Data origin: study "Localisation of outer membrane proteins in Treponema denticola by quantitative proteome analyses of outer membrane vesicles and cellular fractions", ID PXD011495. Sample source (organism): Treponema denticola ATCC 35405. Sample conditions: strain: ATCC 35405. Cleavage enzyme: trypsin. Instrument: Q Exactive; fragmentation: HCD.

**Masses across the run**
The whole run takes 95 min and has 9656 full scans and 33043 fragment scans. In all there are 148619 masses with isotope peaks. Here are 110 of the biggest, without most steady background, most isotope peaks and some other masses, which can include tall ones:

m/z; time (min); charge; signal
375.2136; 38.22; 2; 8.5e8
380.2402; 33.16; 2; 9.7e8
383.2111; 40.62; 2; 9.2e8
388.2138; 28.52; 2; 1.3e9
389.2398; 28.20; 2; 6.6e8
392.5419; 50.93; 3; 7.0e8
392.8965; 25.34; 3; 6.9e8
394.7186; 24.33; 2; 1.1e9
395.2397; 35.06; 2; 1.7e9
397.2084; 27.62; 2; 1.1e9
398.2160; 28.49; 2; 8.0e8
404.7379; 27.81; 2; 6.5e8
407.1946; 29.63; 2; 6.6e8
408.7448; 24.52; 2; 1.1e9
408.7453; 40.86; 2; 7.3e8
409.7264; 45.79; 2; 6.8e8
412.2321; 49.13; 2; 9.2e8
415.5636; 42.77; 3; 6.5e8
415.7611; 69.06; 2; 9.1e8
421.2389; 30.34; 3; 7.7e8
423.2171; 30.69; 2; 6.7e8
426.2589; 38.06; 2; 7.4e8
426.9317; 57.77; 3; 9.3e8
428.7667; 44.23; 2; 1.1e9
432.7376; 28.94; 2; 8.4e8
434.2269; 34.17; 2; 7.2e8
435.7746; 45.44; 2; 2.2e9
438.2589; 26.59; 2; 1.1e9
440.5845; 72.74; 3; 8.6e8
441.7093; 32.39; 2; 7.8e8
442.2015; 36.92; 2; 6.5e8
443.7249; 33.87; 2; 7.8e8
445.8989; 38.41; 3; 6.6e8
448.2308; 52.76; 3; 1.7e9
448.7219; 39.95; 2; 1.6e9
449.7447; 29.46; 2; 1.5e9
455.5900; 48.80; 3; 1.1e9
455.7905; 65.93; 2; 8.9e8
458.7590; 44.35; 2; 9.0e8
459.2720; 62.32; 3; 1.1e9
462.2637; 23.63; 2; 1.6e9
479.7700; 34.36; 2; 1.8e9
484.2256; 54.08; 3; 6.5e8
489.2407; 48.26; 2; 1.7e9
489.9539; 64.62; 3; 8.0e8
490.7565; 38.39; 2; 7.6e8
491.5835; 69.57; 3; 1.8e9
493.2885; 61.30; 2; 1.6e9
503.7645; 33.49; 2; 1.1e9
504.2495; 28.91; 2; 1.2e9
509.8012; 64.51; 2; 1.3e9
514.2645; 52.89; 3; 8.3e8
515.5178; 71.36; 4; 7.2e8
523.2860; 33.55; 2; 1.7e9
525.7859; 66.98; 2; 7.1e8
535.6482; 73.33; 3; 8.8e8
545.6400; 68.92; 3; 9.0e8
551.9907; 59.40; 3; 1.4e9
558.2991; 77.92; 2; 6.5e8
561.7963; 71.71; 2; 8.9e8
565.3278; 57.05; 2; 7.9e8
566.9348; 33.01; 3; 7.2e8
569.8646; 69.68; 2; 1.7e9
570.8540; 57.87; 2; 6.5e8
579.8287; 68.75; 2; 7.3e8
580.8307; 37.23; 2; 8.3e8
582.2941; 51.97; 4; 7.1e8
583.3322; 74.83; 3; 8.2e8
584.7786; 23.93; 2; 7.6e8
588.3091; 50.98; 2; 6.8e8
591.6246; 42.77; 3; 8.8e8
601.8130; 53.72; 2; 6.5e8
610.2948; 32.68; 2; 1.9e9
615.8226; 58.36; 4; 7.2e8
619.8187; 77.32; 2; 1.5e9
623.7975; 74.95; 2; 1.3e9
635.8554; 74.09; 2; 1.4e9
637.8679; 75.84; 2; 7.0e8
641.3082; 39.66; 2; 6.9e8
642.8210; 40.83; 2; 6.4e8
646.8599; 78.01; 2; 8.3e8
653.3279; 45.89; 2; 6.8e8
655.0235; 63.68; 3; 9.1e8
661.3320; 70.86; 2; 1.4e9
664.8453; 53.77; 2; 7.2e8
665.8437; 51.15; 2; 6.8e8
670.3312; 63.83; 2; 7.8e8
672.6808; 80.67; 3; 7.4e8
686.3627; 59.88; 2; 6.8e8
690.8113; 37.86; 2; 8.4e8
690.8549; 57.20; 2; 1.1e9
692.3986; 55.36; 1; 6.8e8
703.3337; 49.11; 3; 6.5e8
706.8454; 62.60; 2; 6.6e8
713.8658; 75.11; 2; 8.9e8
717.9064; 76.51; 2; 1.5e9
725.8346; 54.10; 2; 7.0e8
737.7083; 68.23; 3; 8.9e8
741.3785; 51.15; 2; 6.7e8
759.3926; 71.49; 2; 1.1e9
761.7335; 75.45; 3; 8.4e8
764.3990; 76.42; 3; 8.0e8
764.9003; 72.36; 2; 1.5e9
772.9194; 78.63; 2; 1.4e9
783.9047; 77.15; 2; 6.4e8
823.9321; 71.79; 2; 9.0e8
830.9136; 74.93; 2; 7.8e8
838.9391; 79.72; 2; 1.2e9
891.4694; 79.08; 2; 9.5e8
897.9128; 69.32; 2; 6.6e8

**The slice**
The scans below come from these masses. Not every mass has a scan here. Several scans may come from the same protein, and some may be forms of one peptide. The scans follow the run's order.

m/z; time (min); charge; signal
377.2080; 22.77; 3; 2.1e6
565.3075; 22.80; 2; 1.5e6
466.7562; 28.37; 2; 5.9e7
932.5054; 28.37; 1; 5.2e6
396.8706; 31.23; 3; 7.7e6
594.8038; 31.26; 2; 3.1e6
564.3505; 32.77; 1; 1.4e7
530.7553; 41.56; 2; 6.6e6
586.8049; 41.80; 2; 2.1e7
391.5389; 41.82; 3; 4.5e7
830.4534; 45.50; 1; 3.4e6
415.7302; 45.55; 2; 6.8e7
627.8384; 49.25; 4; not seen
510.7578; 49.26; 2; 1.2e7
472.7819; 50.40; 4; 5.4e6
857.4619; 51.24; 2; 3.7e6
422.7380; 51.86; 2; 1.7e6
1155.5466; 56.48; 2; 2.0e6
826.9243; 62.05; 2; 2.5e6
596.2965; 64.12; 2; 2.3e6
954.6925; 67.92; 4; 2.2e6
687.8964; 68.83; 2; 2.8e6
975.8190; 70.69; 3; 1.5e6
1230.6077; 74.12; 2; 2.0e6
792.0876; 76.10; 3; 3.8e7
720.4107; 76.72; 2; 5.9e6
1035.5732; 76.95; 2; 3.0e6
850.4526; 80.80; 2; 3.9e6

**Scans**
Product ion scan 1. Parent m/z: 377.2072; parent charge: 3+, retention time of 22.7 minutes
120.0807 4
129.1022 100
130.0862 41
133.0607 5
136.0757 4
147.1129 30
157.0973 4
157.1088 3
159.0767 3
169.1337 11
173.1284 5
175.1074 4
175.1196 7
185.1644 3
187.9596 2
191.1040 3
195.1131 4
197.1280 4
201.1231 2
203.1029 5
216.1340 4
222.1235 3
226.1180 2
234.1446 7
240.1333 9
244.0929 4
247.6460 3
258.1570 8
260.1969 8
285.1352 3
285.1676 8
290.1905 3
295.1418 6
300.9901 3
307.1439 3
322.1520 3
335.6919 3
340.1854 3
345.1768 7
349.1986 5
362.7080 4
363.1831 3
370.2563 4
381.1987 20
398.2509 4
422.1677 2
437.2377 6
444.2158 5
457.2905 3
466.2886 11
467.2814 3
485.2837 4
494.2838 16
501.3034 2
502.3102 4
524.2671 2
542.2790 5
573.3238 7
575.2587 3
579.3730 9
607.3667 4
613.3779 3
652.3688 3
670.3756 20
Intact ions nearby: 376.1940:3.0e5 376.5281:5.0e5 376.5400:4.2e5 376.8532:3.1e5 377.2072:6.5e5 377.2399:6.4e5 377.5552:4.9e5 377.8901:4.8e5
Peptide matches:
- TTEKPPIESK [90%]
Peak assignments: 129.1022 y(1)-H2O, 130.0862 y(1)-NH3, 147.1129 y(1), 175.1074 a(2), 203.1029 b(2), 216.1340 y(2)-H2O, 234.1446 y(2), 335.6919 y(6)²⁺, 340.1854 int PIE, 345.1768 y(3)-H2O, 363.1831 y(3), 437.2377 int PPIE, 524.2671 int PPIES, 573.3238 y(5), 652.3688 y(6)-H2O, 670.3756 y(6)

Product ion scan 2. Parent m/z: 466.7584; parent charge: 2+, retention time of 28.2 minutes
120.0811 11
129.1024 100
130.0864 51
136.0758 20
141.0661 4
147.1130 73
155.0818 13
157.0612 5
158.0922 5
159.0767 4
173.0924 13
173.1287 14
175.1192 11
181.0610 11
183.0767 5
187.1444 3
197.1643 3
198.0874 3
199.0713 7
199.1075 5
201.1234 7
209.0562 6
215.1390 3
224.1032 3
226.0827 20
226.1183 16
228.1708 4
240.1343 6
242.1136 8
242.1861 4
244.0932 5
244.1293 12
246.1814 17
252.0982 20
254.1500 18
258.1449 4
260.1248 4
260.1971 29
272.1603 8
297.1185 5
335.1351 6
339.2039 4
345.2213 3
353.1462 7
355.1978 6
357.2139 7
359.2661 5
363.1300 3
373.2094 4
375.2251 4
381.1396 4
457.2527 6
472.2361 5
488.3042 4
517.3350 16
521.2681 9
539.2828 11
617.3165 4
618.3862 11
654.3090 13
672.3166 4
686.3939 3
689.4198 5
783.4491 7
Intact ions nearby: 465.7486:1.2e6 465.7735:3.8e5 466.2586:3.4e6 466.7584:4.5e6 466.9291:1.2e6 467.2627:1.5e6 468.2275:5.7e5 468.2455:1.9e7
Peptide matches:
- ENATGTLVK [95%]
Peak assignments: 129.1024 y(1)-H2O, 130.0864 y(1)-NH3, 147.1130 y(1), 226.0827 b(2)-H2O, 228.1708 y(2)-H2O, 242.1136 int TGT-H2O, 244.0932 b(2), 246.1814 y(2), 254.1500 int GTL-H2O, 260.1248 int TGT, 272.1603 int GTL, 297.1185 b(3)-H2O, 359.2661 y(3), 373.2094 int TGTL, 517.3350 y(5), 618.3862 y(6), 689.4198 y(7)

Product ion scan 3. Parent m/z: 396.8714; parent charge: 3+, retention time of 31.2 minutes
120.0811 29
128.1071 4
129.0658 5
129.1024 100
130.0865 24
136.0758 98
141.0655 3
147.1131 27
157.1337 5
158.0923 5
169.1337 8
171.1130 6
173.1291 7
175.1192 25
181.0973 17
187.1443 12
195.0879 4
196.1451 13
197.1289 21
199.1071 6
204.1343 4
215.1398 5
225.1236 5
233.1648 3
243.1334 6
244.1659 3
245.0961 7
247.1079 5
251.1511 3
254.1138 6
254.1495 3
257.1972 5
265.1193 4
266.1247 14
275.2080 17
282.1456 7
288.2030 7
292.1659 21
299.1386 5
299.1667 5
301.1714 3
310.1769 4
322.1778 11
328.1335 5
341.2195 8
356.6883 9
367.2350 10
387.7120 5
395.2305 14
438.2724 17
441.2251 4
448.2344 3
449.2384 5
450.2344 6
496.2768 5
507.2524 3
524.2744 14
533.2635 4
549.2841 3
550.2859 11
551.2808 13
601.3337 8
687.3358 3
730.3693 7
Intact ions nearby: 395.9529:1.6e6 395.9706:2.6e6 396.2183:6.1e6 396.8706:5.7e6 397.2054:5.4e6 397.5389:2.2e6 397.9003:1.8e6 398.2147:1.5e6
Peptide matches:
- M(+15.99)PTIEYYKK [99%]
Peak assignments: 129.1024 y(1)-H2O, 130.0865 y(1)-NH3, 136.0758 Imm-Y, 147.1131 y(1), 181.0973 b(2)-CH4SO, 245.0961 b(2), 257.1972 y(2)-H2O, 275.2080 y(2), 282.1456 b(3)-CH4SO, 301.1714 y(4)²⁺, 328.1335 b(3)-H2O, 356.6883 y(5)-H2O²⁺, 395.2305 b(4)-CH4SO, 438.2724 y(3), 524.2744 b(5)-CH4SO, 601.3337 y(4), 687.3358 b(6)-CH4SO

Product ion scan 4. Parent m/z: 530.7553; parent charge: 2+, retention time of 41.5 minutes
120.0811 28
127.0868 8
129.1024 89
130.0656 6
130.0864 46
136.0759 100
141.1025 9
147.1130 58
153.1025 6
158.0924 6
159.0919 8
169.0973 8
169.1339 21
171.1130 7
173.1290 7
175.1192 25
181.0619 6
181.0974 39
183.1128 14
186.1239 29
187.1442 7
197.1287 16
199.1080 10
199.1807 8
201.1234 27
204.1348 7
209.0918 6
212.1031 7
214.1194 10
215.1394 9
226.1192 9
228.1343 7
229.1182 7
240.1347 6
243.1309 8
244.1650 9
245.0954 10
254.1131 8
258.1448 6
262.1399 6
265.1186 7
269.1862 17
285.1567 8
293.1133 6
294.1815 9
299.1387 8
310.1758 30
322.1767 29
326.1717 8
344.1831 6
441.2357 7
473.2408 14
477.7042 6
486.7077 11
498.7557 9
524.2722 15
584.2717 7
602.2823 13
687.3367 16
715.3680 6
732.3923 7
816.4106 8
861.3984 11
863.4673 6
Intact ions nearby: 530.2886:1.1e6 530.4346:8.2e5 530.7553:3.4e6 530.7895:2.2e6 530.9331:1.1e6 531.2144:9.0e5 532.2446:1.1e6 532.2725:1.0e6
Compared with scan 3, this peptide measures about 128.10 Da lighter. The peaks in common include scan 3's b(2) and y(1). Moved by the same mass: that scan's y(3) to 310.1758 (y(2) here), y(4) to 473.2408 (y(3) here).
Peptide matches:
- M(+15.99)PTIEYYK [99%]
Peak assignments: 129.1024 y(1)-H2O, 130.0864 y(1)-NH3, 136.0759 Imm-Y, 147.1130 y(1), 181.0974 b(2)-CH4SO, 245.0954 b(2), 310.1758 y(2), 326.1717 int TIE-H2O, 344.1831 int TIE, 441.2357 int PTIE, 473.2408 y(3), 498.7557 precursor-CH4SO²⁺, 524.2722 b(5)-CH4SO, 584.2717 y(4)-H2O, 602.2823 y(4), 687.3367 b(6)-CH4SO, 715.3680 y(5), 816.4106 y(6)

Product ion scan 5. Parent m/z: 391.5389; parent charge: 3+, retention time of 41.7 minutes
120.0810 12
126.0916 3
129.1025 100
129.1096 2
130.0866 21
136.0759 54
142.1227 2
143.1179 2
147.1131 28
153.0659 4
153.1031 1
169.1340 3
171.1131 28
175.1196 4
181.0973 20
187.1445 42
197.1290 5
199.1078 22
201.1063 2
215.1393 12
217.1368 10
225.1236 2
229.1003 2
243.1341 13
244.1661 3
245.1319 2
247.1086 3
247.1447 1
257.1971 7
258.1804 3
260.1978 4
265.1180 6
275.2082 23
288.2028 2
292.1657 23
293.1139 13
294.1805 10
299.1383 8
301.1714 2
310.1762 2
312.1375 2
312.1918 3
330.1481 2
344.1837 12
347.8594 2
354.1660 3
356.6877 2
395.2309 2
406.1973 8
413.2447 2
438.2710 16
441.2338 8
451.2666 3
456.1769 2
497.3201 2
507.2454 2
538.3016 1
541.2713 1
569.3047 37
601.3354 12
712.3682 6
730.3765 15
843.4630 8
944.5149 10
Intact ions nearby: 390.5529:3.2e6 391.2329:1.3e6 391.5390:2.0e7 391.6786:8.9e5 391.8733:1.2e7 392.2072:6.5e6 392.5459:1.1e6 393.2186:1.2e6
Against scan 3, the neutral mass is about 16.00 Da lighter. The peaks in common include scan 3's y(1), y(2), y(3), y(4) and y(4)²⁺. Shifted by that mass: scan 3's b(2) to 229.1003.
Peptide matches:
- MPTIEYYKK [99%]
Peak assignments: 129.1025 y(1)-H2O, 130.0866 y(1)-NH3, 136.0759 Imm-Y, 147.1131 y(1), 201.1063 a(2), 229.1003 b(2), 257.1971 y(2)-H2O, 258.1804 y(2)-NH3, 275.2082 y(2), 294.1805 int PTI-H2O, 301.1714 y(4)²⁺, 312.1375 b(3)-H2O, 312.1918 int PTI, 330.1481 b(3), 344.1837 int TIE, 347.8594 y(8)³⁺, 356.6877 y(5)-H2O²⁺, 406.1973 int IEY, 438.2710 y(3), 441.2338 int PTIE, 456.1769 int EYY, 507.2454 int TIEY, 601.3354 y(4), 712.3682 y(5)-H2O, 730.3765 y(5), 843.4630 y(6), 944.5149 y(7)

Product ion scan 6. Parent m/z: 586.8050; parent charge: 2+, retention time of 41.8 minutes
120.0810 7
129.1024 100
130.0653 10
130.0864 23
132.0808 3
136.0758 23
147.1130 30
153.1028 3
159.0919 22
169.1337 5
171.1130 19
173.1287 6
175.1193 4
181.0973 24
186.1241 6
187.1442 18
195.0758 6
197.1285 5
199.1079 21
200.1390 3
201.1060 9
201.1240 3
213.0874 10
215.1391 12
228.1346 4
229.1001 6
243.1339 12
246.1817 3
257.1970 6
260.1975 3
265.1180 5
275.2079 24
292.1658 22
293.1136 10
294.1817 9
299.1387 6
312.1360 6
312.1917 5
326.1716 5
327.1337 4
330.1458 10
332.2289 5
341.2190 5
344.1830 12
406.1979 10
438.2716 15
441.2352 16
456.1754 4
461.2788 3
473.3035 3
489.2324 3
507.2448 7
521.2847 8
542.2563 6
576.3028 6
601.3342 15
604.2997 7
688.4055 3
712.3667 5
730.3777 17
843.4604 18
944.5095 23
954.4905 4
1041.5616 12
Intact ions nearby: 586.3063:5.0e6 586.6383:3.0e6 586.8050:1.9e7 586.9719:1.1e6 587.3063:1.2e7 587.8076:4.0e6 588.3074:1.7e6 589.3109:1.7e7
Same neutral mass as scan 5, in a different charge state and at about the same time. Shared peaks include scan 5's b(3), y(1), y(2), y(3), y(4), y(5), y(6) and y(7).
Peptide matches:
- MPTIEYYKK [99%]
Peak assignments: 129.1024 y(1)-H2O, 130.0864 y(1)-NH3, 136.0758 Imm-Y, 147.1130 y(1), 201.1060 a(2), 229.1001 b(2), 257.1970 y(2)-H2O, 275.2079 y(2), 294.1817 int PTI-H2O, 312.1360 b(3)-H2O, 312.1917 int PTI, 326.1716 int TIE-H2O, 330.1458 b(3), 344.1830 int TIE, 406.1979 int IEY, 438.2716 y(3), 441.2352 int PTIE, 456.1754 int EYY, 507.2448 int TIEY, 521.2847 y(8)²⁺, 601.3342 y(4), 604.2997 int PTIEY, 712.3667 y(5)-H2O, 730.3777 y(5), 843.4604 y(6), 944.5095 y(7), 1041.5616 y(8)

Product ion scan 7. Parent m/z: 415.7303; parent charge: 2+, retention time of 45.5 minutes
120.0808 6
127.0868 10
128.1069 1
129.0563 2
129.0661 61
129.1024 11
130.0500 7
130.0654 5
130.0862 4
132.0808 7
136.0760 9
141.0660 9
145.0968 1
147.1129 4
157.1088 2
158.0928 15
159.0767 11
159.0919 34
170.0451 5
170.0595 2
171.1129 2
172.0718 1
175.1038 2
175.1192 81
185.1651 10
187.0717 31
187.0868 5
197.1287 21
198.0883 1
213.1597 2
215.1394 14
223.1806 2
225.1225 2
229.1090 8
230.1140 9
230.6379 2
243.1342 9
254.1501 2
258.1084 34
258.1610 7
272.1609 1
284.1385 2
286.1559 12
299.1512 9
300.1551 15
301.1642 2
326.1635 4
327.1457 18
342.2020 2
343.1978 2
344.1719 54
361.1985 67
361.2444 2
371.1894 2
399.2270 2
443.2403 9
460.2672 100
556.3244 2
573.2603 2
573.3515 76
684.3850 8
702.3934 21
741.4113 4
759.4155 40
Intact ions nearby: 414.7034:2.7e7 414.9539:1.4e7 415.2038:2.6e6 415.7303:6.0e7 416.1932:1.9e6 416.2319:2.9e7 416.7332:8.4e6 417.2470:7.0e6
Peptide matches:
- AGEIVWR [99%]
Peak assignments: 129.0661 b(2), 157.1088 y(1)-H2O, 158.0928 y(1)-NH3, 159.0767 int GE-CO, 159.0919 Imm-W, 175.1192 y(1), 185.1651 int IV-CO, 187.0717 int GE, 213.1597 int IV, 215.1394 int EI-CO, 225.1225 int EI-H2O, 230.1140 a(3), 243.1342 int EI, 258.1084 b(3), 258.1610 int VW-CO, 286.1559 int VW, 300.1551 int GEI, 342.2020 int EIV, 343.1978 a(4), 344.1719 y(2)-NH3, 361.1985 y(2), 371.1894 b(4), 399.2270 int GEIV, 443.2403 y(3)-NH3, 460.2672 y(3), 556.3244 y(4)-NH3, 573.3515 y(4), 684.3850 y(5)-H2O, 702.3934 y(5), 741.4113 y(6)-H2O, 759.4155 y(6)

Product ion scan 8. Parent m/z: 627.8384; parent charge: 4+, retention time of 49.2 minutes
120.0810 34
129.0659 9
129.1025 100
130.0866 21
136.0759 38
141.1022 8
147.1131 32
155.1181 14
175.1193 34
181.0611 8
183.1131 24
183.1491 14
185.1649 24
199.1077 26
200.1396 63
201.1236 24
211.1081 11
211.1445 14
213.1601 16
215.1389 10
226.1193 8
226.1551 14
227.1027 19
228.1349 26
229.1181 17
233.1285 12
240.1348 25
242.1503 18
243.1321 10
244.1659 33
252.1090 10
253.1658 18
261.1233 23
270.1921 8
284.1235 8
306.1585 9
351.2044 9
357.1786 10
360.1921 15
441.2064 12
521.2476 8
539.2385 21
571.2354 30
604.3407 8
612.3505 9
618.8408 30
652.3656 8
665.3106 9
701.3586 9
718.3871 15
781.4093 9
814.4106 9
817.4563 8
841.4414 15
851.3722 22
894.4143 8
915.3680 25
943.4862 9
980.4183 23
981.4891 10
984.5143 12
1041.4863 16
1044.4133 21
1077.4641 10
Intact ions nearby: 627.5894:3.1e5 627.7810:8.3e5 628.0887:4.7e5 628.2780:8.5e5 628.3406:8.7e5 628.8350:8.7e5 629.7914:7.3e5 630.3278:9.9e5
Peptide matches:
- NLEVLEKPYVVNQSVDHNGKPK picked at isotope +1 [60%]
Peak assignments: 129.1025 y(1)-H2O, 130.0866 y(1)-NH3, 136.0759 Imm-Y, 147.1131 y(1), 200.1396 a(2), 211.1081 b(2)-NH3, 226.1551 y(2)-H2O, 228.1349 b(2), 244.1659 y(2), 357.1786 b(3), 360.1921 int PYV, 701.3586 int PYVVNQ, 841.4414 y(15)²⁺

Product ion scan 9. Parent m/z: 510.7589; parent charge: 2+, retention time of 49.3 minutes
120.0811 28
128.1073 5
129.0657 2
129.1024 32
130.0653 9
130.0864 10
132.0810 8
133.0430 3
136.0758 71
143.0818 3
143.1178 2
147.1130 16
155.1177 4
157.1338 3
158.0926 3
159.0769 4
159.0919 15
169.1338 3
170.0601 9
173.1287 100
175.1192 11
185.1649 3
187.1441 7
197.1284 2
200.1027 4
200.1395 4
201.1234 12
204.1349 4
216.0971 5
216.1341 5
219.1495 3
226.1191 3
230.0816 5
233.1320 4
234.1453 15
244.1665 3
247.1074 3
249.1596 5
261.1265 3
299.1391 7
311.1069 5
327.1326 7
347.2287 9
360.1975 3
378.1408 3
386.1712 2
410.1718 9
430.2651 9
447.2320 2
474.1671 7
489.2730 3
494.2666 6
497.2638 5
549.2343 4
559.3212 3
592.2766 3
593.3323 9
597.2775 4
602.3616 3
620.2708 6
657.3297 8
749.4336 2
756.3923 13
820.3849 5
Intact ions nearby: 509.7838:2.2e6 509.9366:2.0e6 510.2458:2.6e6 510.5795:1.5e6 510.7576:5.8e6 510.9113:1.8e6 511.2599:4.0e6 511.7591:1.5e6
Peptide matches:
- SLYYM(+15.99)LSK [95%]
Peak assignments: 129.1024 y(1)-H2O, 130.0864 y(1)-NH3, 136.0758 Imm-Y, 147.1130 y(1), 173.1287 a(2), 201.1234 b(2), 216.1341 y(2)-H2O, 233.1320 int M(+15.99)L-CO, 234.1453 y(2), 261.1265 int M(+15.99)L, 299.1391 int YY-CO, 311.1069 int YM(+15.99), 327.1326 int YY, 347.2287 y(3), 430.2651 y(4)-CH4SO, 474.1671 int YYM(+15.99), 494.2666 y(4), 593.3323 y(5)-CH4SO, 657.3297 y(5), 756.3923 y(6)-CH4SO, 820.3849 y(6)

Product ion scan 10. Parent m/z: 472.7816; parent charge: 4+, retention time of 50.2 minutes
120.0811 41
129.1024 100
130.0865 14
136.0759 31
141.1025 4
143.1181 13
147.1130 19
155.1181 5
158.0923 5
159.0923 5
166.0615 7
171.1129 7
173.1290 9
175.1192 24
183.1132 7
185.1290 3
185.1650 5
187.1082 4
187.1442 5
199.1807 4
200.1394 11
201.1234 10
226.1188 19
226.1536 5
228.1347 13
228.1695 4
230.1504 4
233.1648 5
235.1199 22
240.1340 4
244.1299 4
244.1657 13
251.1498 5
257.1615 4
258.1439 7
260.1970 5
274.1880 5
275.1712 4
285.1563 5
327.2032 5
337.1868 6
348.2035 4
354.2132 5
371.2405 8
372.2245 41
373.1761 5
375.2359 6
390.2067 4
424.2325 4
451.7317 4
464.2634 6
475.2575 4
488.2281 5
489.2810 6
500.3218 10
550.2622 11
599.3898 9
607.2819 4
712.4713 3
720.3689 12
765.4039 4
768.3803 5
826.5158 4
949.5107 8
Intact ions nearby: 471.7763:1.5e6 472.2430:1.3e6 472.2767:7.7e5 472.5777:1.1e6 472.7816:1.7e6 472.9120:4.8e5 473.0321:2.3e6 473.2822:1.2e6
Peptide matches:
- TKPHISDIGINIVKPQK [99%]
Peak assignments: 129.1024 y(1)-H2O, 130.0865 y(1)-NH3, 147.1130 y(1), 230.1504 b(2), 257.1615 y(2)-H2O, 258.1439 y(2)-NH3, 275.1712 y(2), 285.1563 int GIN, 327.2032 b(3), 348.2035 int PHI, 354.2132 y(3)-H2O, 372.2245 y(3), 390.2067 b(7)²⁺, 464.2634 b(4), 475.2575 b(9)²⁺, 500.3218 y(4), 550.2622 int PHISD, 599.3898 y(5), 712.4713 y(6), 826.5158 y(7), 949.5107 b(9)

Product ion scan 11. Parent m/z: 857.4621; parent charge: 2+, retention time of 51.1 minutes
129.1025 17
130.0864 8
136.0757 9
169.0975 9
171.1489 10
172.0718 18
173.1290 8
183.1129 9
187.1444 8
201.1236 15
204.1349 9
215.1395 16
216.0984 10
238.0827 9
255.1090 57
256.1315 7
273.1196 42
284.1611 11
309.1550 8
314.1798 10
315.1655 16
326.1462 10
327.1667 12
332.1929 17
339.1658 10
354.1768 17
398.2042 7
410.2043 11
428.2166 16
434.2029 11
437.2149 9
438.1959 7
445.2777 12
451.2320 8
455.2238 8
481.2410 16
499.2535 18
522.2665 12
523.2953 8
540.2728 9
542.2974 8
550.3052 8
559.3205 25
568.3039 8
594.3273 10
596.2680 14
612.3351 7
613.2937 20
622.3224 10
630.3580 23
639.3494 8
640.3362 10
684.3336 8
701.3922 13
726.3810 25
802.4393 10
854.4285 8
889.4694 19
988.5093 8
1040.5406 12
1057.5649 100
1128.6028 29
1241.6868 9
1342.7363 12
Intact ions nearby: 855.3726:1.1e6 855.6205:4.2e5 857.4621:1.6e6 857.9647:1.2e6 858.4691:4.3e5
Peptide matches:
- GNTVTLAPASTAANIQGK [99%]
Peak assignments: 129.1025 y(1)-H2O, 130.0864 y(1)-NH3, 169.0975 int AP, 172.0718 b(2), 173.1290 int TV-CO, 183.1129 int TV-H2O, 187.1444 int TL-CO, 201.1236 int TV, 204.1349 y(2), 215.1395 int TL, 216.0984 int NT, 255.1090 b(3)-H2O, 256.1315 int PAS, 273.1196 b(3), 314.1798 y(3)-H2O, 315.1655 y(3)-NH3, 327.1667 int APAS, 332.1929 y(3), 354.1768 b(4)-H2O, 428.2166 int PASTA, 445.2777 y(4), 455.2238 b(5)-H2O, 499.2535 int PASTAA, 542.2974 y(5)-NH3, 559.3205 y(5), 568.3039 b(6)-H2O, 630.3580 y(6), 639.3494 b(7)-H2O, 640.3362 b(7)-NH3, 701.3922 y(7), 802.4393 y(8), 889.4694 y(9), 1040.5406 y(11)-NH3, 1057.5649 y(11), 1128.6028 y(12), 1241.6868 y(13), 1342.7363 y(14)

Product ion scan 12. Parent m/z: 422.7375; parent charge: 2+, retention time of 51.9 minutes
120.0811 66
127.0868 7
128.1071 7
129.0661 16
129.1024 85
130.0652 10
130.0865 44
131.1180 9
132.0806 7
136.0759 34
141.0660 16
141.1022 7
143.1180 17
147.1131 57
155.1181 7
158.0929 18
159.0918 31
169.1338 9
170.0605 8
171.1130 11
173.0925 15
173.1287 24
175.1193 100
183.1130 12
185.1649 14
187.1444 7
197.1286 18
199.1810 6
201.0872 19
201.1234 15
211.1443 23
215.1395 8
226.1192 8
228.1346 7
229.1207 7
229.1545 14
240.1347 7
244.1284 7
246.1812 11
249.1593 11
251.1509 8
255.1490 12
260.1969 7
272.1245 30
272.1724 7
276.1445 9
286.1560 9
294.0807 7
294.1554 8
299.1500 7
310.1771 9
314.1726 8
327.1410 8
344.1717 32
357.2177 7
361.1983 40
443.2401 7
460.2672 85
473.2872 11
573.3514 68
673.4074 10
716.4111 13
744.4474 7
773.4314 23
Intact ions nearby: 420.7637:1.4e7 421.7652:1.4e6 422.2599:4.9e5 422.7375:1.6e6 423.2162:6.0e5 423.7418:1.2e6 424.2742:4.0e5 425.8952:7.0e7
Compared with scan 7, the neutral mass is about 14.01 Da heavier. Recurring here: scan 7's b(2), y(1), y(2), y(3) and y(4). Moved by the same mass: that scan's b(3) to 272.1245, y(5) to 716.4111, y(6) to 773.4314.
Peptide matches:
- AGE(+14.02)IVWR [90%]
Peak assignments: 129.0661 b(2), 158.0929 y(1)-NH3, 159.0918 Imm-W, 175.1193 y(1), 244.1284 a(3), 272.1245 b(3), 314.1726 int GE(+14.02)I, 344.1717 y(2)-NH3, 361.1983 y(2), 443.2401 y(3)-NH3, 460.2672 y(3), 573.3514 y(4), 716.4111 y(5), 773.4314 y(6)

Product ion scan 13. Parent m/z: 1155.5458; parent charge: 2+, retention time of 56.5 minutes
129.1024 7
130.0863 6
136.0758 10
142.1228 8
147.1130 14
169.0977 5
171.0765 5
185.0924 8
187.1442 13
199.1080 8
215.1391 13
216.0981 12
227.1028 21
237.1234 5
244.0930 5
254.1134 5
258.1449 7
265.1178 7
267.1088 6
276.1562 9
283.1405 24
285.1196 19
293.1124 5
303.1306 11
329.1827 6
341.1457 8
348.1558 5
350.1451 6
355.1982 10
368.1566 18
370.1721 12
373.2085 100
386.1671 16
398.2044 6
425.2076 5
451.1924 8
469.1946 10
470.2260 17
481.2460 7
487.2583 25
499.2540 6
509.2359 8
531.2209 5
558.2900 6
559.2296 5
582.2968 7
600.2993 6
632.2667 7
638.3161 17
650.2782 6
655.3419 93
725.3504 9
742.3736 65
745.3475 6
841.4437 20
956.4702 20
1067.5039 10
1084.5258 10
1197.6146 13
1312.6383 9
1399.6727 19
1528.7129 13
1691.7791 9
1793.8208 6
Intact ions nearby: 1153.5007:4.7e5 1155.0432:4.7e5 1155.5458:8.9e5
Peptide matches:
- ITGGSTTYESDLQDVSPANPEK picked at isotope +1 [99%]
Peak assignments: 129.1024 y(1)-H2O, 130.0863 y(1)-NH3, 136.0758 Imm-Y, 147.1130 y(1), 169.0977 int PA, 185.0924 int SP, 187.1442 a(2), 199.1080 int PE-CO, 215.1391 b(2), 216.0981 int TGG, 227.1028 int PE, 237.1234 int TY-CO, 244.0930 int QD, 258.1449 y(2)-H2O, 265.1178 int TY, 276.1562 y(2), 283.1405 int PAN, 293.1124 int YE, 303.1306 int TGGS, 329.1827 b(4), 341.1457 int NPE, 355.1982 y(3)-H2O, 370.1721 int SPAN, 373.2085 y(3), 398.2044 b(5)-H2O, 470.2260 y(4)-NH3, 499.2540 b(6)-H2O, 509.2359 int PANPE, 558.2900 y(5), 600.2993 b(7)-H2O, 638.3161 y(6)-NH3, 655.3419 y(6), 725.3504 y(7)-NH3, 742.3736 y(7), 841.4437 y(8), 956.4702 y(9), 1067.5039 y(10)-NH3, 1084.5258 y(10), 1197.6146 y(11), 1312.6383 y(12), 1399.6727 y(13), 1528.7129 y(14), 1691.7791 y(15)

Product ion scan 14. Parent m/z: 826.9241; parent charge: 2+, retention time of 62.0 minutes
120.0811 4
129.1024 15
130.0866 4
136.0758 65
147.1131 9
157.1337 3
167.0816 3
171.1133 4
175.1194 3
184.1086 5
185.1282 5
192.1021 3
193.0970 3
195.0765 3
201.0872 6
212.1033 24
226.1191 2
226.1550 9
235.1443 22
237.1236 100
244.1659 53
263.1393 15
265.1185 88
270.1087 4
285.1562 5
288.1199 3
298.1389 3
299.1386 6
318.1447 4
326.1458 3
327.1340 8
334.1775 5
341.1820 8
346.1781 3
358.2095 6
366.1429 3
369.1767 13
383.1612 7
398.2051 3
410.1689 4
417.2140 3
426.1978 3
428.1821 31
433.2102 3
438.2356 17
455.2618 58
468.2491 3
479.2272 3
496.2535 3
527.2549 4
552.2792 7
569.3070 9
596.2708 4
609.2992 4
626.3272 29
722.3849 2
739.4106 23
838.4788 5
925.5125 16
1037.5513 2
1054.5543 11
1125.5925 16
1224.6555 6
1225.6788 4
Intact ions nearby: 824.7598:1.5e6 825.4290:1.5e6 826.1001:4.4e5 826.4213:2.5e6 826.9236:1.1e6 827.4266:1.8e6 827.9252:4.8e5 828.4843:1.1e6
Peptide matches:
- TYYVAESVLGNPNPK picked at isotope +1 [99%]
Peak assignments: 129.1024 y(1)-H2O, 130.0866 y(1)-NH3, 136.0758 Imm-Y, 147.1131 y(1), 171.1133 int VA, 184.1086 int NP-CO, 201.0872 int AE, 212.1033 int NP, 226.1550 y(2)-H2O, 235.1443 int YV-CO, 237.1236 a(2), 244.1659 y(2), 263.1393 int YV, 265.1185 b(2), 270.1087 int AES-H2O, 285.1562 int LGN, 288.1199 int AES, 299.1386 int YY-CO, 326.1458 int NPN, 327.1340 int YY, 334.1775 int YVA, 341.1820 y(3)-NH3, 358.2095 y(3), 410.1689 b(3)-H2O, 428.1821 b(3), 438.2356 y(4)-NH3, 455.2618 y(4), 527.2549 b(4), 552.2792 y(5)-NH3, 569.3070 y(5), 609.2992 y(6)-NH3, 626.3272 y(6), 722.3849 y(7)-NH3, 739.4106 y(7), 838.4788 y(8), 925.5125 y(9), 1054.5543 y(10), 1125.5925 y(11), 1224.6555 y(12)

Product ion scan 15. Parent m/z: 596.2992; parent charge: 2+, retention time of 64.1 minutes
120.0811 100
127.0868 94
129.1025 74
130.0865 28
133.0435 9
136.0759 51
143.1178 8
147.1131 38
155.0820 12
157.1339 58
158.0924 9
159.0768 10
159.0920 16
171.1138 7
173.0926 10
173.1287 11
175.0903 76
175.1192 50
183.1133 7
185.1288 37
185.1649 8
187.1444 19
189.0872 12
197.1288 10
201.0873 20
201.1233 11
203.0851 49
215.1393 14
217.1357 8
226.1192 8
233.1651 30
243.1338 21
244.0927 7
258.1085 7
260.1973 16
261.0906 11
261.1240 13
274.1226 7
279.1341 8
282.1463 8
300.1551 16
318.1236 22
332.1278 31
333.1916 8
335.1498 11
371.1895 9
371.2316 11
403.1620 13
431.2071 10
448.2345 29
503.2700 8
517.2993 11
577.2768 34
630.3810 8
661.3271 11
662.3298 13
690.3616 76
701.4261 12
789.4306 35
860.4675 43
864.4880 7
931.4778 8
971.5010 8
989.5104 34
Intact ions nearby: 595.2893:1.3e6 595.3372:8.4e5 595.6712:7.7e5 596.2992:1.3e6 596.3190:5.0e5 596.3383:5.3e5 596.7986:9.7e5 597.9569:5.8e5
Peptide matches:
- AMEAVLELC(+57.02)R [99%]
Peak assignments: 133.0435 Imm-C(cam), 158.0924 y(1)-NH3, 175.0903 a(2), 175.1192 y(1), 203.0851 b(2), 282.1463 int EAV-H2O, 300.1551 int EAV, 318.1236 y(2)-NH3, 332.1278 b(3), 335.1498 y(2), 403.1620 b(4), 431.2071 y(3)-NH3, 448.2345 y(3), 577.2768 y(4), 690.3616 y(5), 789.4306 y(6), 860.4675 y(7), 971.5010 y(8)-H2O, 989.5104 y(8)

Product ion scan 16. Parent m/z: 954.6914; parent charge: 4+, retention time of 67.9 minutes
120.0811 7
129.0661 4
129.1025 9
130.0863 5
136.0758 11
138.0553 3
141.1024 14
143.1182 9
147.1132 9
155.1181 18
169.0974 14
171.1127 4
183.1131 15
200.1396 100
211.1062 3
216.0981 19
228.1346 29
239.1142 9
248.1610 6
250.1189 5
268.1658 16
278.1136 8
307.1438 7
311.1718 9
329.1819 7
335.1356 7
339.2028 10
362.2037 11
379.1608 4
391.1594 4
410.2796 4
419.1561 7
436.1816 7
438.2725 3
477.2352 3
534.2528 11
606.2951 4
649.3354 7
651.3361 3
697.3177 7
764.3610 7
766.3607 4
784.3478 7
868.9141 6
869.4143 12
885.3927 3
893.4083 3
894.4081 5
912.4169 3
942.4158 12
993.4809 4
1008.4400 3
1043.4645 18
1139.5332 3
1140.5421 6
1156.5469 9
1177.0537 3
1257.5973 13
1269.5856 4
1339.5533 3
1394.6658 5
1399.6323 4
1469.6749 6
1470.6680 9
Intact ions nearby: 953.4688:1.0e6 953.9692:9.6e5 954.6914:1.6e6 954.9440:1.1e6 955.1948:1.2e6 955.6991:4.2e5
Peptide matches:
- NITNYGIFDADTHTVTLDNNNSHTITGTSYGDNTK picked at isotope +1 [90%]
Peak assignments: 120.0811 Imm-F, 129.1025 y(1)-H2O, 130.0863 y(1)-NH3, 136.0758 Imm-Y, 143.1182 int GI-CO, 147.1132 y(1), 171.1127 int GI, 200.1396 a(2), 211.1062 b(2)-NH3, 216.0981 int TN, 228.1346 b(2), 239.1142 int TH, 248.1610 y(2), 250.1189 int NY-CO, 278.1136 int NY, 311.1718 b(3)-H2O, 329.1819 b(3), 335.1356 int NYG, 362.2037 y(3), 379.1608 int TNY, 436.1816 int TNYG, 477.2352 y(4), 534.2528 y(5), 606.2951 b(5), 697.3177 y(6), 784.3478 y(7), 885.3927 y(8), 912.4169 y(17)²⁺, 942.4158 y(9), 1043.4645 y(10), 1139.5332 y(11)-NH3, 1140.5421 y(11)-NH3 M+1, 1156.5469 y(11), 1177.0537 y(22)²⁺, 1257.5973 y(12), 1394.6658 y(13)

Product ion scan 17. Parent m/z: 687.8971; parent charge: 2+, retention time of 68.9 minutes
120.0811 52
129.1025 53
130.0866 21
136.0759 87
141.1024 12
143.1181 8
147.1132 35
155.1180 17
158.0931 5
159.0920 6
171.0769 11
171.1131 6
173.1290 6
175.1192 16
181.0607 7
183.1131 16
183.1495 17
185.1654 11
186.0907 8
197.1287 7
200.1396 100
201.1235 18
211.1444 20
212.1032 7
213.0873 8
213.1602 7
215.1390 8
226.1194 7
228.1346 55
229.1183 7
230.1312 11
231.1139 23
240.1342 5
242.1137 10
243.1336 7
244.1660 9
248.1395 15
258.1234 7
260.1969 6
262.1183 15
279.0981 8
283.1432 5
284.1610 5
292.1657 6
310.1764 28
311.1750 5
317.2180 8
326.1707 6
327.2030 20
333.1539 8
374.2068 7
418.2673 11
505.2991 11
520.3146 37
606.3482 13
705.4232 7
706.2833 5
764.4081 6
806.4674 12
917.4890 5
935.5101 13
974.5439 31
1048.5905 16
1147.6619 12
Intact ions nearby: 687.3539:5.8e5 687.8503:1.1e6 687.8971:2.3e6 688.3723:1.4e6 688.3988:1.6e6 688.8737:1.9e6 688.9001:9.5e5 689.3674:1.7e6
Peptide matches:
- NIVLETVTSTGIK [99%]
Peak assignments: 129.1025 y(1)-H2O, 130.0866 y(1)-NH3, 147.1132 y(1), 200.1396 a(2), 228.1346 b(2), 260.1969 y(2), 310.1764 b(3)-NH3, 317.2180 y(3), 327.2030 b(3), 418.2673 y(4), 505.2991 y(5), 606.3482 y(6), 705.4232 y(7), 806.4674 y(8), 917.4890 y(9)-H2O, 935.5101 y(9), 1048.5905 y(10), 1147.6619 y(11)

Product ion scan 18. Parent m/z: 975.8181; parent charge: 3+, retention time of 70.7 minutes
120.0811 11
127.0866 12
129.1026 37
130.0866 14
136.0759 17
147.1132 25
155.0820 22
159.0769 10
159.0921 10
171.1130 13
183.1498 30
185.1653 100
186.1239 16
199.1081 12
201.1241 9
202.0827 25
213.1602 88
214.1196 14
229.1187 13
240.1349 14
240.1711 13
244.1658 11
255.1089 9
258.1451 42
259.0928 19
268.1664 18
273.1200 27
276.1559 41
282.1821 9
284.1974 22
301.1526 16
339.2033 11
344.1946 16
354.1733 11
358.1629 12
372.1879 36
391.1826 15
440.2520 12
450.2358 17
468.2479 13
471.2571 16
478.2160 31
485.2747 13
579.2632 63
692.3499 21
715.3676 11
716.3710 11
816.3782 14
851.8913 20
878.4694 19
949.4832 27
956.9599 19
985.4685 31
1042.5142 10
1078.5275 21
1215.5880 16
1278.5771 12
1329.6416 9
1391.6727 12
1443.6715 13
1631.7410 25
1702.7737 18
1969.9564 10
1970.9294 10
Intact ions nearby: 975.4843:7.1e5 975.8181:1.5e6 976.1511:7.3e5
Peptide matches:
- IVASNVEEIGPIAGMNNHEGSLITSDEK picked at isotope +1 [99%]
Peak assignments: 127.0866 int GP-CO, 129.1026 y(1)-H2O, 130.0866 y(1)-NH3, 147.1132 y(1), 155.0820 int GP, 159.0769 int AS, 171.1130 int VA, 185.1653 a(2), 186.1239 int NV-CO, 201.1241 int SL, 202.0827 int SN, 213.1602 b(2), 214.1196 int NV, 229.1187 int VE, 255.1089 int ASN-H2O, 258.1451 y(2)-H2O, 259.0928 int EE, 268.1664 int IGP, 273.1200 int ASN, 276.1559 y(2), 282.1821 int PIA, 284.1974 b(3), 301.1526 int SNV, 339.2033 int GPIA, 358.1629 int VEE, 372.1879 int VASN, 391.1826 y(3), 468.2479 b(5)-NH3, 478.2160 y(4), 485.2747 b(5), 579.2632 y(5), 692.3499 y(6), 816.3782 y(15)²⁺, 851.8913 y(16)²⁺, 949.4832 y(9), 956.9599 y(18)²⁺, 985.4685 y(19)²⁺, 1078.5275 y(10), 1215.5880 y(11), 1329.6416 y(12), 1443.6715 y(13), 1631.7410 y(15), 1702.7737 y(16)

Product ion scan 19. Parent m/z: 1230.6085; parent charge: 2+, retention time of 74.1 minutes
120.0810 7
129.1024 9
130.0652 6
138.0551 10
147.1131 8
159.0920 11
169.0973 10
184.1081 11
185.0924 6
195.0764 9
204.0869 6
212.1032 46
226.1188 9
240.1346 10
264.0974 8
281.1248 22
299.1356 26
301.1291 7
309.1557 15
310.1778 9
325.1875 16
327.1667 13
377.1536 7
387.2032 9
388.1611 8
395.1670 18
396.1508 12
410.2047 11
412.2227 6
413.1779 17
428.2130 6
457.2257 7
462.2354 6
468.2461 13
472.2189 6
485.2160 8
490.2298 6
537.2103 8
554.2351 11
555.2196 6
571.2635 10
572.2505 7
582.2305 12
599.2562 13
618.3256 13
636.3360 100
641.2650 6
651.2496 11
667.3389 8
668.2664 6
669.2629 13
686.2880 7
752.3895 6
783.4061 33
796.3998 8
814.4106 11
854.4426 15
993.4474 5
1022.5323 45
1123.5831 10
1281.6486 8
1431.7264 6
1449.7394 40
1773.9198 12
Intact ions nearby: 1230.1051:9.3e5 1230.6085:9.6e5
Peptide matches:
- NPSNWSPNLPAGTTPAAFPAGTYK picked at isotope +1 [99%]
Peak assignments: 120.0810 Imm-F, 129.1024 y(1)-H2O, 147.1131 y(1), 159.0920 Imm-W, 169.0973 int PA, 184.1081 a(2), 185.0924 int PS, 195.0764 b(2)-NH3, 212.1032 b(2), 226.1188 int PAG, 240.1346 int PAA, 281.1248 b(3)-H2O, 299.1356 b(3), 301.1291 int NW, 310.1778 y(2), 325.1875 int PNL, 327.1667 int PAGT, 387.2032 int PAAF, 388.1611 int SNW, 395.1670 b(4)-H2O, 396.1508 b(4)-NH3, 412.2227 int SPNL, 413.1779 b(4), 428.2130 int PAGTT, 468.2461 y(4), 485.2160 int PSNW, 490.2298 int PAGTY, 571.2635 a(5), 572.2505 int PSNWS, 582.2305 b(5)-NH3, 599.2562 b(5), 618.3256 y(6)-H2O, 636.3360 y(6), 669.2629 b(6)-NH3, 686.2880 b(6), 783.4061 y(7), 854.4426 y(8), 993.4474 b(9)-NH3, 1022.5323 y(10), 1123.5831 y(11), 1281.6486 y(13), 1431.7264 y(15)-H2O, 1449.7394 y(15), 1773.9198 y(18)

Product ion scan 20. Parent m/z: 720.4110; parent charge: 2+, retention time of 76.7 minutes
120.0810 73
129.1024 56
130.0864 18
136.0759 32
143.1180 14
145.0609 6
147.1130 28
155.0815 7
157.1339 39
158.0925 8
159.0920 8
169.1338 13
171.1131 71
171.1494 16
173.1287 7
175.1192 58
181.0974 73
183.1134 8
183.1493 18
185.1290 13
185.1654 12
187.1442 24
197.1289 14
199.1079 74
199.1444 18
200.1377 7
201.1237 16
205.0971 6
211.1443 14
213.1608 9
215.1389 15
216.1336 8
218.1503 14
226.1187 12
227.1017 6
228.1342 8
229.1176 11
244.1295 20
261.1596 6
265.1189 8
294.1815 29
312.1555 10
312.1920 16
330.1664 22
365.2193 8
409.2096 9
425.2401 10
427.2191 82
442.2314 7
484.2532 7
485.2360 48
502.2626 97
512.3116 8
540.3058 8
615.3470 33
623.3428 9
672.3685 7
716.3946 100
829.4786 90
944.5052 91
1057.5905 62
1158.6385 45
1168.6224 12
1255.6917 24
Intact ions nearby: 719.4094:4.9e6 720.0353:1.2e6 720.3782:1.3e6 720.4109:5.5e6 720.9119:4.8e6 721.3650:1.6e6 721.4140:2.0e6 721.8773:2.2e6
Peptide matches:
- ALPTLDITIPTER [99%]
Peak assignments: 157.1339 a(2), 158.0925 y(1)-NH3, 171.1131 int PT-CO, 175.1192 y(1), 181.0974 int PT-H2O, 183.1493 int LP-CO, 185.1290 b(2), 187.1442 int TL-CO, 197.1289 int TL-H2O, 199.1079 int PT, 201.1237 int LD-CO, 211.1443 int LP, 215.1389 int TL, 229.1176 int LD, 294.1815 int LPT-H2O, 312.1555 int TLD-H2O, 312.1920 int LPT, 330.1664 int TLD, 365.2193 b(4)-H2O, 427.2191 int PTLD, 484.2532 y(4)-H2O, 485.2360 y(4)-NH3, 502.2626 y(4), 540.3058 int PTLDI, 615.3470 y(5), 716.3946 y(6), 829.4786 y(7), 944.5052 y(8), 1057.5905 y(9), 1158.6385 y(10), 1255.6917 y(11)

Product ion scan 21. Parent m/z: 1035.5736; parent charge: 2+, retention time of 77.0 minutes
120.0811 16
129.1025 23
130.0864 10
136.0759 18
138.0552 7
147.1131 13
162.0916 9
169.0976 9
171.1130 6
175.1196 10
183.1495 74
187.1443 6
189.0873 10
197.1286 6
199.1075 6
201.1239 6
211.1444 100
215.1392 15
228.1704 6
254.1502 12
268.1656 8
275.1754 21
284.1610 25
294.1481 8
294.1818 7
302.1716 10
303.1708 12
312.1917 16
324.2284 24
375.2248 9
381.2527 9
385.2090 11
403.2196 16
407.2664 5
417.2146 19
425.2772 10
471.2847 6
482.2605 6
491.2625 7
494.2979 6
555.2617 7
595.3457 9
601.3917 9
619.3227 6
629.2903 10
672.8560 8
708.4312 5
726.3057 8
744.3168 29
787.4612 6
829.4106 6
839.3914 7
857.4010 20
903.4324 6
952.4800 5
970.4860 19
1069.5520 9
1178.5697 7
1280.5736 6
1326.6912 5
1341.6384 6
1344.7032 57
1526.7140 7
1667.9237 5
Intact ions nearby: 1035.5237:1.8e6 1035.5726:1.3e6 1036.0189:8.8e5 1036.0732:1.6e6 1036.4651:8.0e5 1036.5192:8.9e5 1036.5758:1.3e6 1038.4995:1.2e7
Peptide matches:
- TSLTPIIPGSGSTAADLIVEK [90%]
Peak assignments: 129.1025 y(1)-H2O, 130.0864 y(1)-NH3, 147.1131 y(1), 189.0873 b(2), 268.1656 int IPG, 284.1610 b(3)-H2O, 294.1818 int LTP-H2O, 302.1716 b(3), 312.1917 int LTP, 324.2284 int PII, 375.2248 y(3), 381.2527 int IIPG, 385.2090 b(4)-H2O, 403.2196 b(4), 425.2772 int LTPI, 471.2847 y(4)-NH3, 482.2605 b(5)-H2O, 595.3457 b(6)-H2O, 601.3917 y(5), 672.8560 y(14)²⁺, 708.4312 b(7)-H2O, 787.4612 y(7), 1326.6912 y(14)-H2O, 1344.7032 y(14), 1667.9237 y(17)

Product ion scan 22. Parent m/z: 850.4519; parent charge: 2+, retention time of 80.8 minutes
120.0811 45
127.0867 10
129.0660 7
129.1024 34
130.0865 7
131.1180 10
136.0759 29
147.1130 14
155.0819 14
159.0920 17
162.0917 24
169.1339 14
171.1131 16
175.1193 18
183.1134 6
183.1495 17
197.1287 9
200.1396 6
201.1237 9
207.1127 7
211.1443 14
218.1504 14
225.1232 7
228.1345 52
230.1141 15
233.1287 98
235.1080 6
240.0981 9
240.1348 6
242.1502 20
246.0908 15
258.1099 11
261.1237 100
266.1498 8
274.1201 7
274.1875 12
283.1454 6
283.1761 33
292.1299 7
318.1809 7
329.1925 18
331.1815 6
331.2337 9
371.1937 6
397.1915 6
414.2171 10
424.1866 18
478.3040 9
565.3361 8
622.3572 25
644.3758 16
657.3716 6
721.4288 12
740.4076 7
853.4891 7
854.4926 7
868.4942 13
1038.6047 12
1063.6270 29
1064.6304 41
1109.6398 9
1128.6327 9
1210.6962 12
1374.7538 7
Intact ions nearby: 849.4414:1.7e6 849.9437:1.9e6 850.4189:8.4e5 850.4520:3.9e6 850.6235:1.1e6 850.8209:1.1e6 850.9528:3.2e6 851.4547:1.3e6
Peptide matches:
- LGGMMTAGLFVGSFLAK [99%]
Peak assignments: 120.0811 Imm-F, 129.1024 y(1)-H2O, 130.0865 y(1)-NH3, 147.1130 y(1), 171.1131 b(2), 200.1396 a(3), 201.1237 y(2)-NH3, 218.1504 y(2), 228.1345 b(3), 230.1141 int TAG, 242.1502 int AGL, 246.0908 int GGM, 274.1201 int GSF-H2O, 292.1299 int GSF, 318.1809 int GLF, 331.2337 y(3), 478.3040 y(4), 565.3361 y(5), 622.3572 y(6), 721.4288 y(7), 868.4942 y(8), 1038.6047 y(10), 1109.6398 y(11), 1210.6962 y(12)

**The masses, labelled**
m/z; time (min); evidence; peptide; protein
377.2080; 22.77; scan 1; TTEKPPIESK; Conserved domain protein (Q73JV8)
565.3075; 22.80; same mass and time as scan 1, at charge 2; TTEKPPIESK; Conserved domain protein (Q73JV8)
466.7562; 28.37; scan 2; ENATGTLVK; pepA
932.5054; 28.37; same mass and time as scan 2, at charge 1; ENATGTLVK; pepA
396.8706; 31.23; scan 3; M(+15.99)PTIEYYKK; pepA
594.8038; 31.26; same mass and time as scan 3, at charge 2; M(+15.99)PTIEYYKK; pepA
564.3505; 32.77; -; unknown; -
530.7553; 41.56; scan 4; M(+15.99)PTIEYYK; pepA
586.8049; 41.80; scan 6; MPTIEYYKK; pepA
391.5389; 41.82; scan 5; MPTIEYYKK; pepA
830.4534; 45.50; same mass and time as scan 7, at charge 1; AGEIVWR; pepA
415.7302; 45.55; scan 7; AGEIVWR; pepA
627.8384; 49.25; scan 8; NLEVLEKPYVVNQSVDHNGKPK picked at isotope +1 (uncertain); FlgD/Vpr Ig-like domain-containing protein (Q73RC8), if the peptide is right
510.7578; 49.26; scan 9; SLYYM(+15.99)LSK; pepA
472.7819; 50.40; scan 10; TKPHISDIGINIVKPQK; FlgD/Vpr Ig-like domain-containing protein (Q73RC8)
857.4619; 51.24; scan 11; GNTVTLAPASTAANIQGK; FlgD/Vpr Ig-like domain-containing protein (Q73RC8)
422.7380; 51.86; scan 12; AGE(+14.02)IVWR; pepA
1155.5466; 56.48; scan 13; ITGGSTTYESDLQDVSPANPEK picked at isotope +1; FlgD/Vpr Ig-like domain-containing protein (Q73RC8)
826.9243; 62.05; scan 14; TYYVAESVLGNPNPK picked at isotope +1; FlgD/Vpr Ig-like domain-containing protein (Q73RC8)
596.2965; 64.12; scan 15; AMEAVLELC(+57.02)R; Conserved domain protein (Q73JV8)
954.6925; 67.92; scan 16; NITNYGIFDADTHTVTLDNNNSHTITGTSYGDNTK picked at isotope +1; FlgD/Vpr Ig-like domain-containing protein (Q73RC8)
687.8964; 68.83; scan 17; NIVLETVTSTGIK; FlgD/Vpr Ig-like domain-containing protein (Q73RC8)
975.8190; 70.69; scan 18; IVASNVEEIGPIAGMNNHEGSLITSDEK picked at isotope +1; Conserved domain protein (Q73JV8)
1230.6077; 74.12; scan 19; NPSNWSPNLPAGTTPAAFPAGTYK picked at isotope +1; FlgD/Vpr Ig-like domain-containing protein (Q73RC8)
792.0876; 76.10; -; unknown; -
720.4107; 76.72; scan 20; ALPTLDITIPTER; FlgD/Vpr Ig-like domain-containing protein (Q73RC8)
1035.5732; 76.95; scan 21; TSLTPIIPGSGSTAADLIVEK; FlgD/Vpr Ig-like domain-containing protein (Q73RC8)
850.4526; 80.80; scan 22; LGGMMTAGLFVGSFLAK; pepA

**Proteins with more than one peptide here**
- Scans 1, 15 and 18: 3 peptides of Conserved domain protein (TDE_2503, Q73JV8). These scans cover residues 81-90 and 254-291 of its 390 residues.
- Scans 2, 3, 4, 5, 6, 7, 9, 12 and 22: 6 peptides of Probable cytosol aminopeptidase (pepA, Q73QZ3). These scans cover residues 386-401, 417-433 and 458-474 of its 476 residues.
- Scans 10, 11, 13, 14, 16, 17, 19, 20 and 21: 9 peptides of FlgD/Vpr Ig-like domain-containing protein (TDE_0162, Q73RC8). These scans cover residues 38-61, 443-455, 679-696, 780-794, 944-964, 1147-1181, 1330-1351, 1384-1400 and 1418-1430 of its 1634 residues. Scan 8 may belong here too.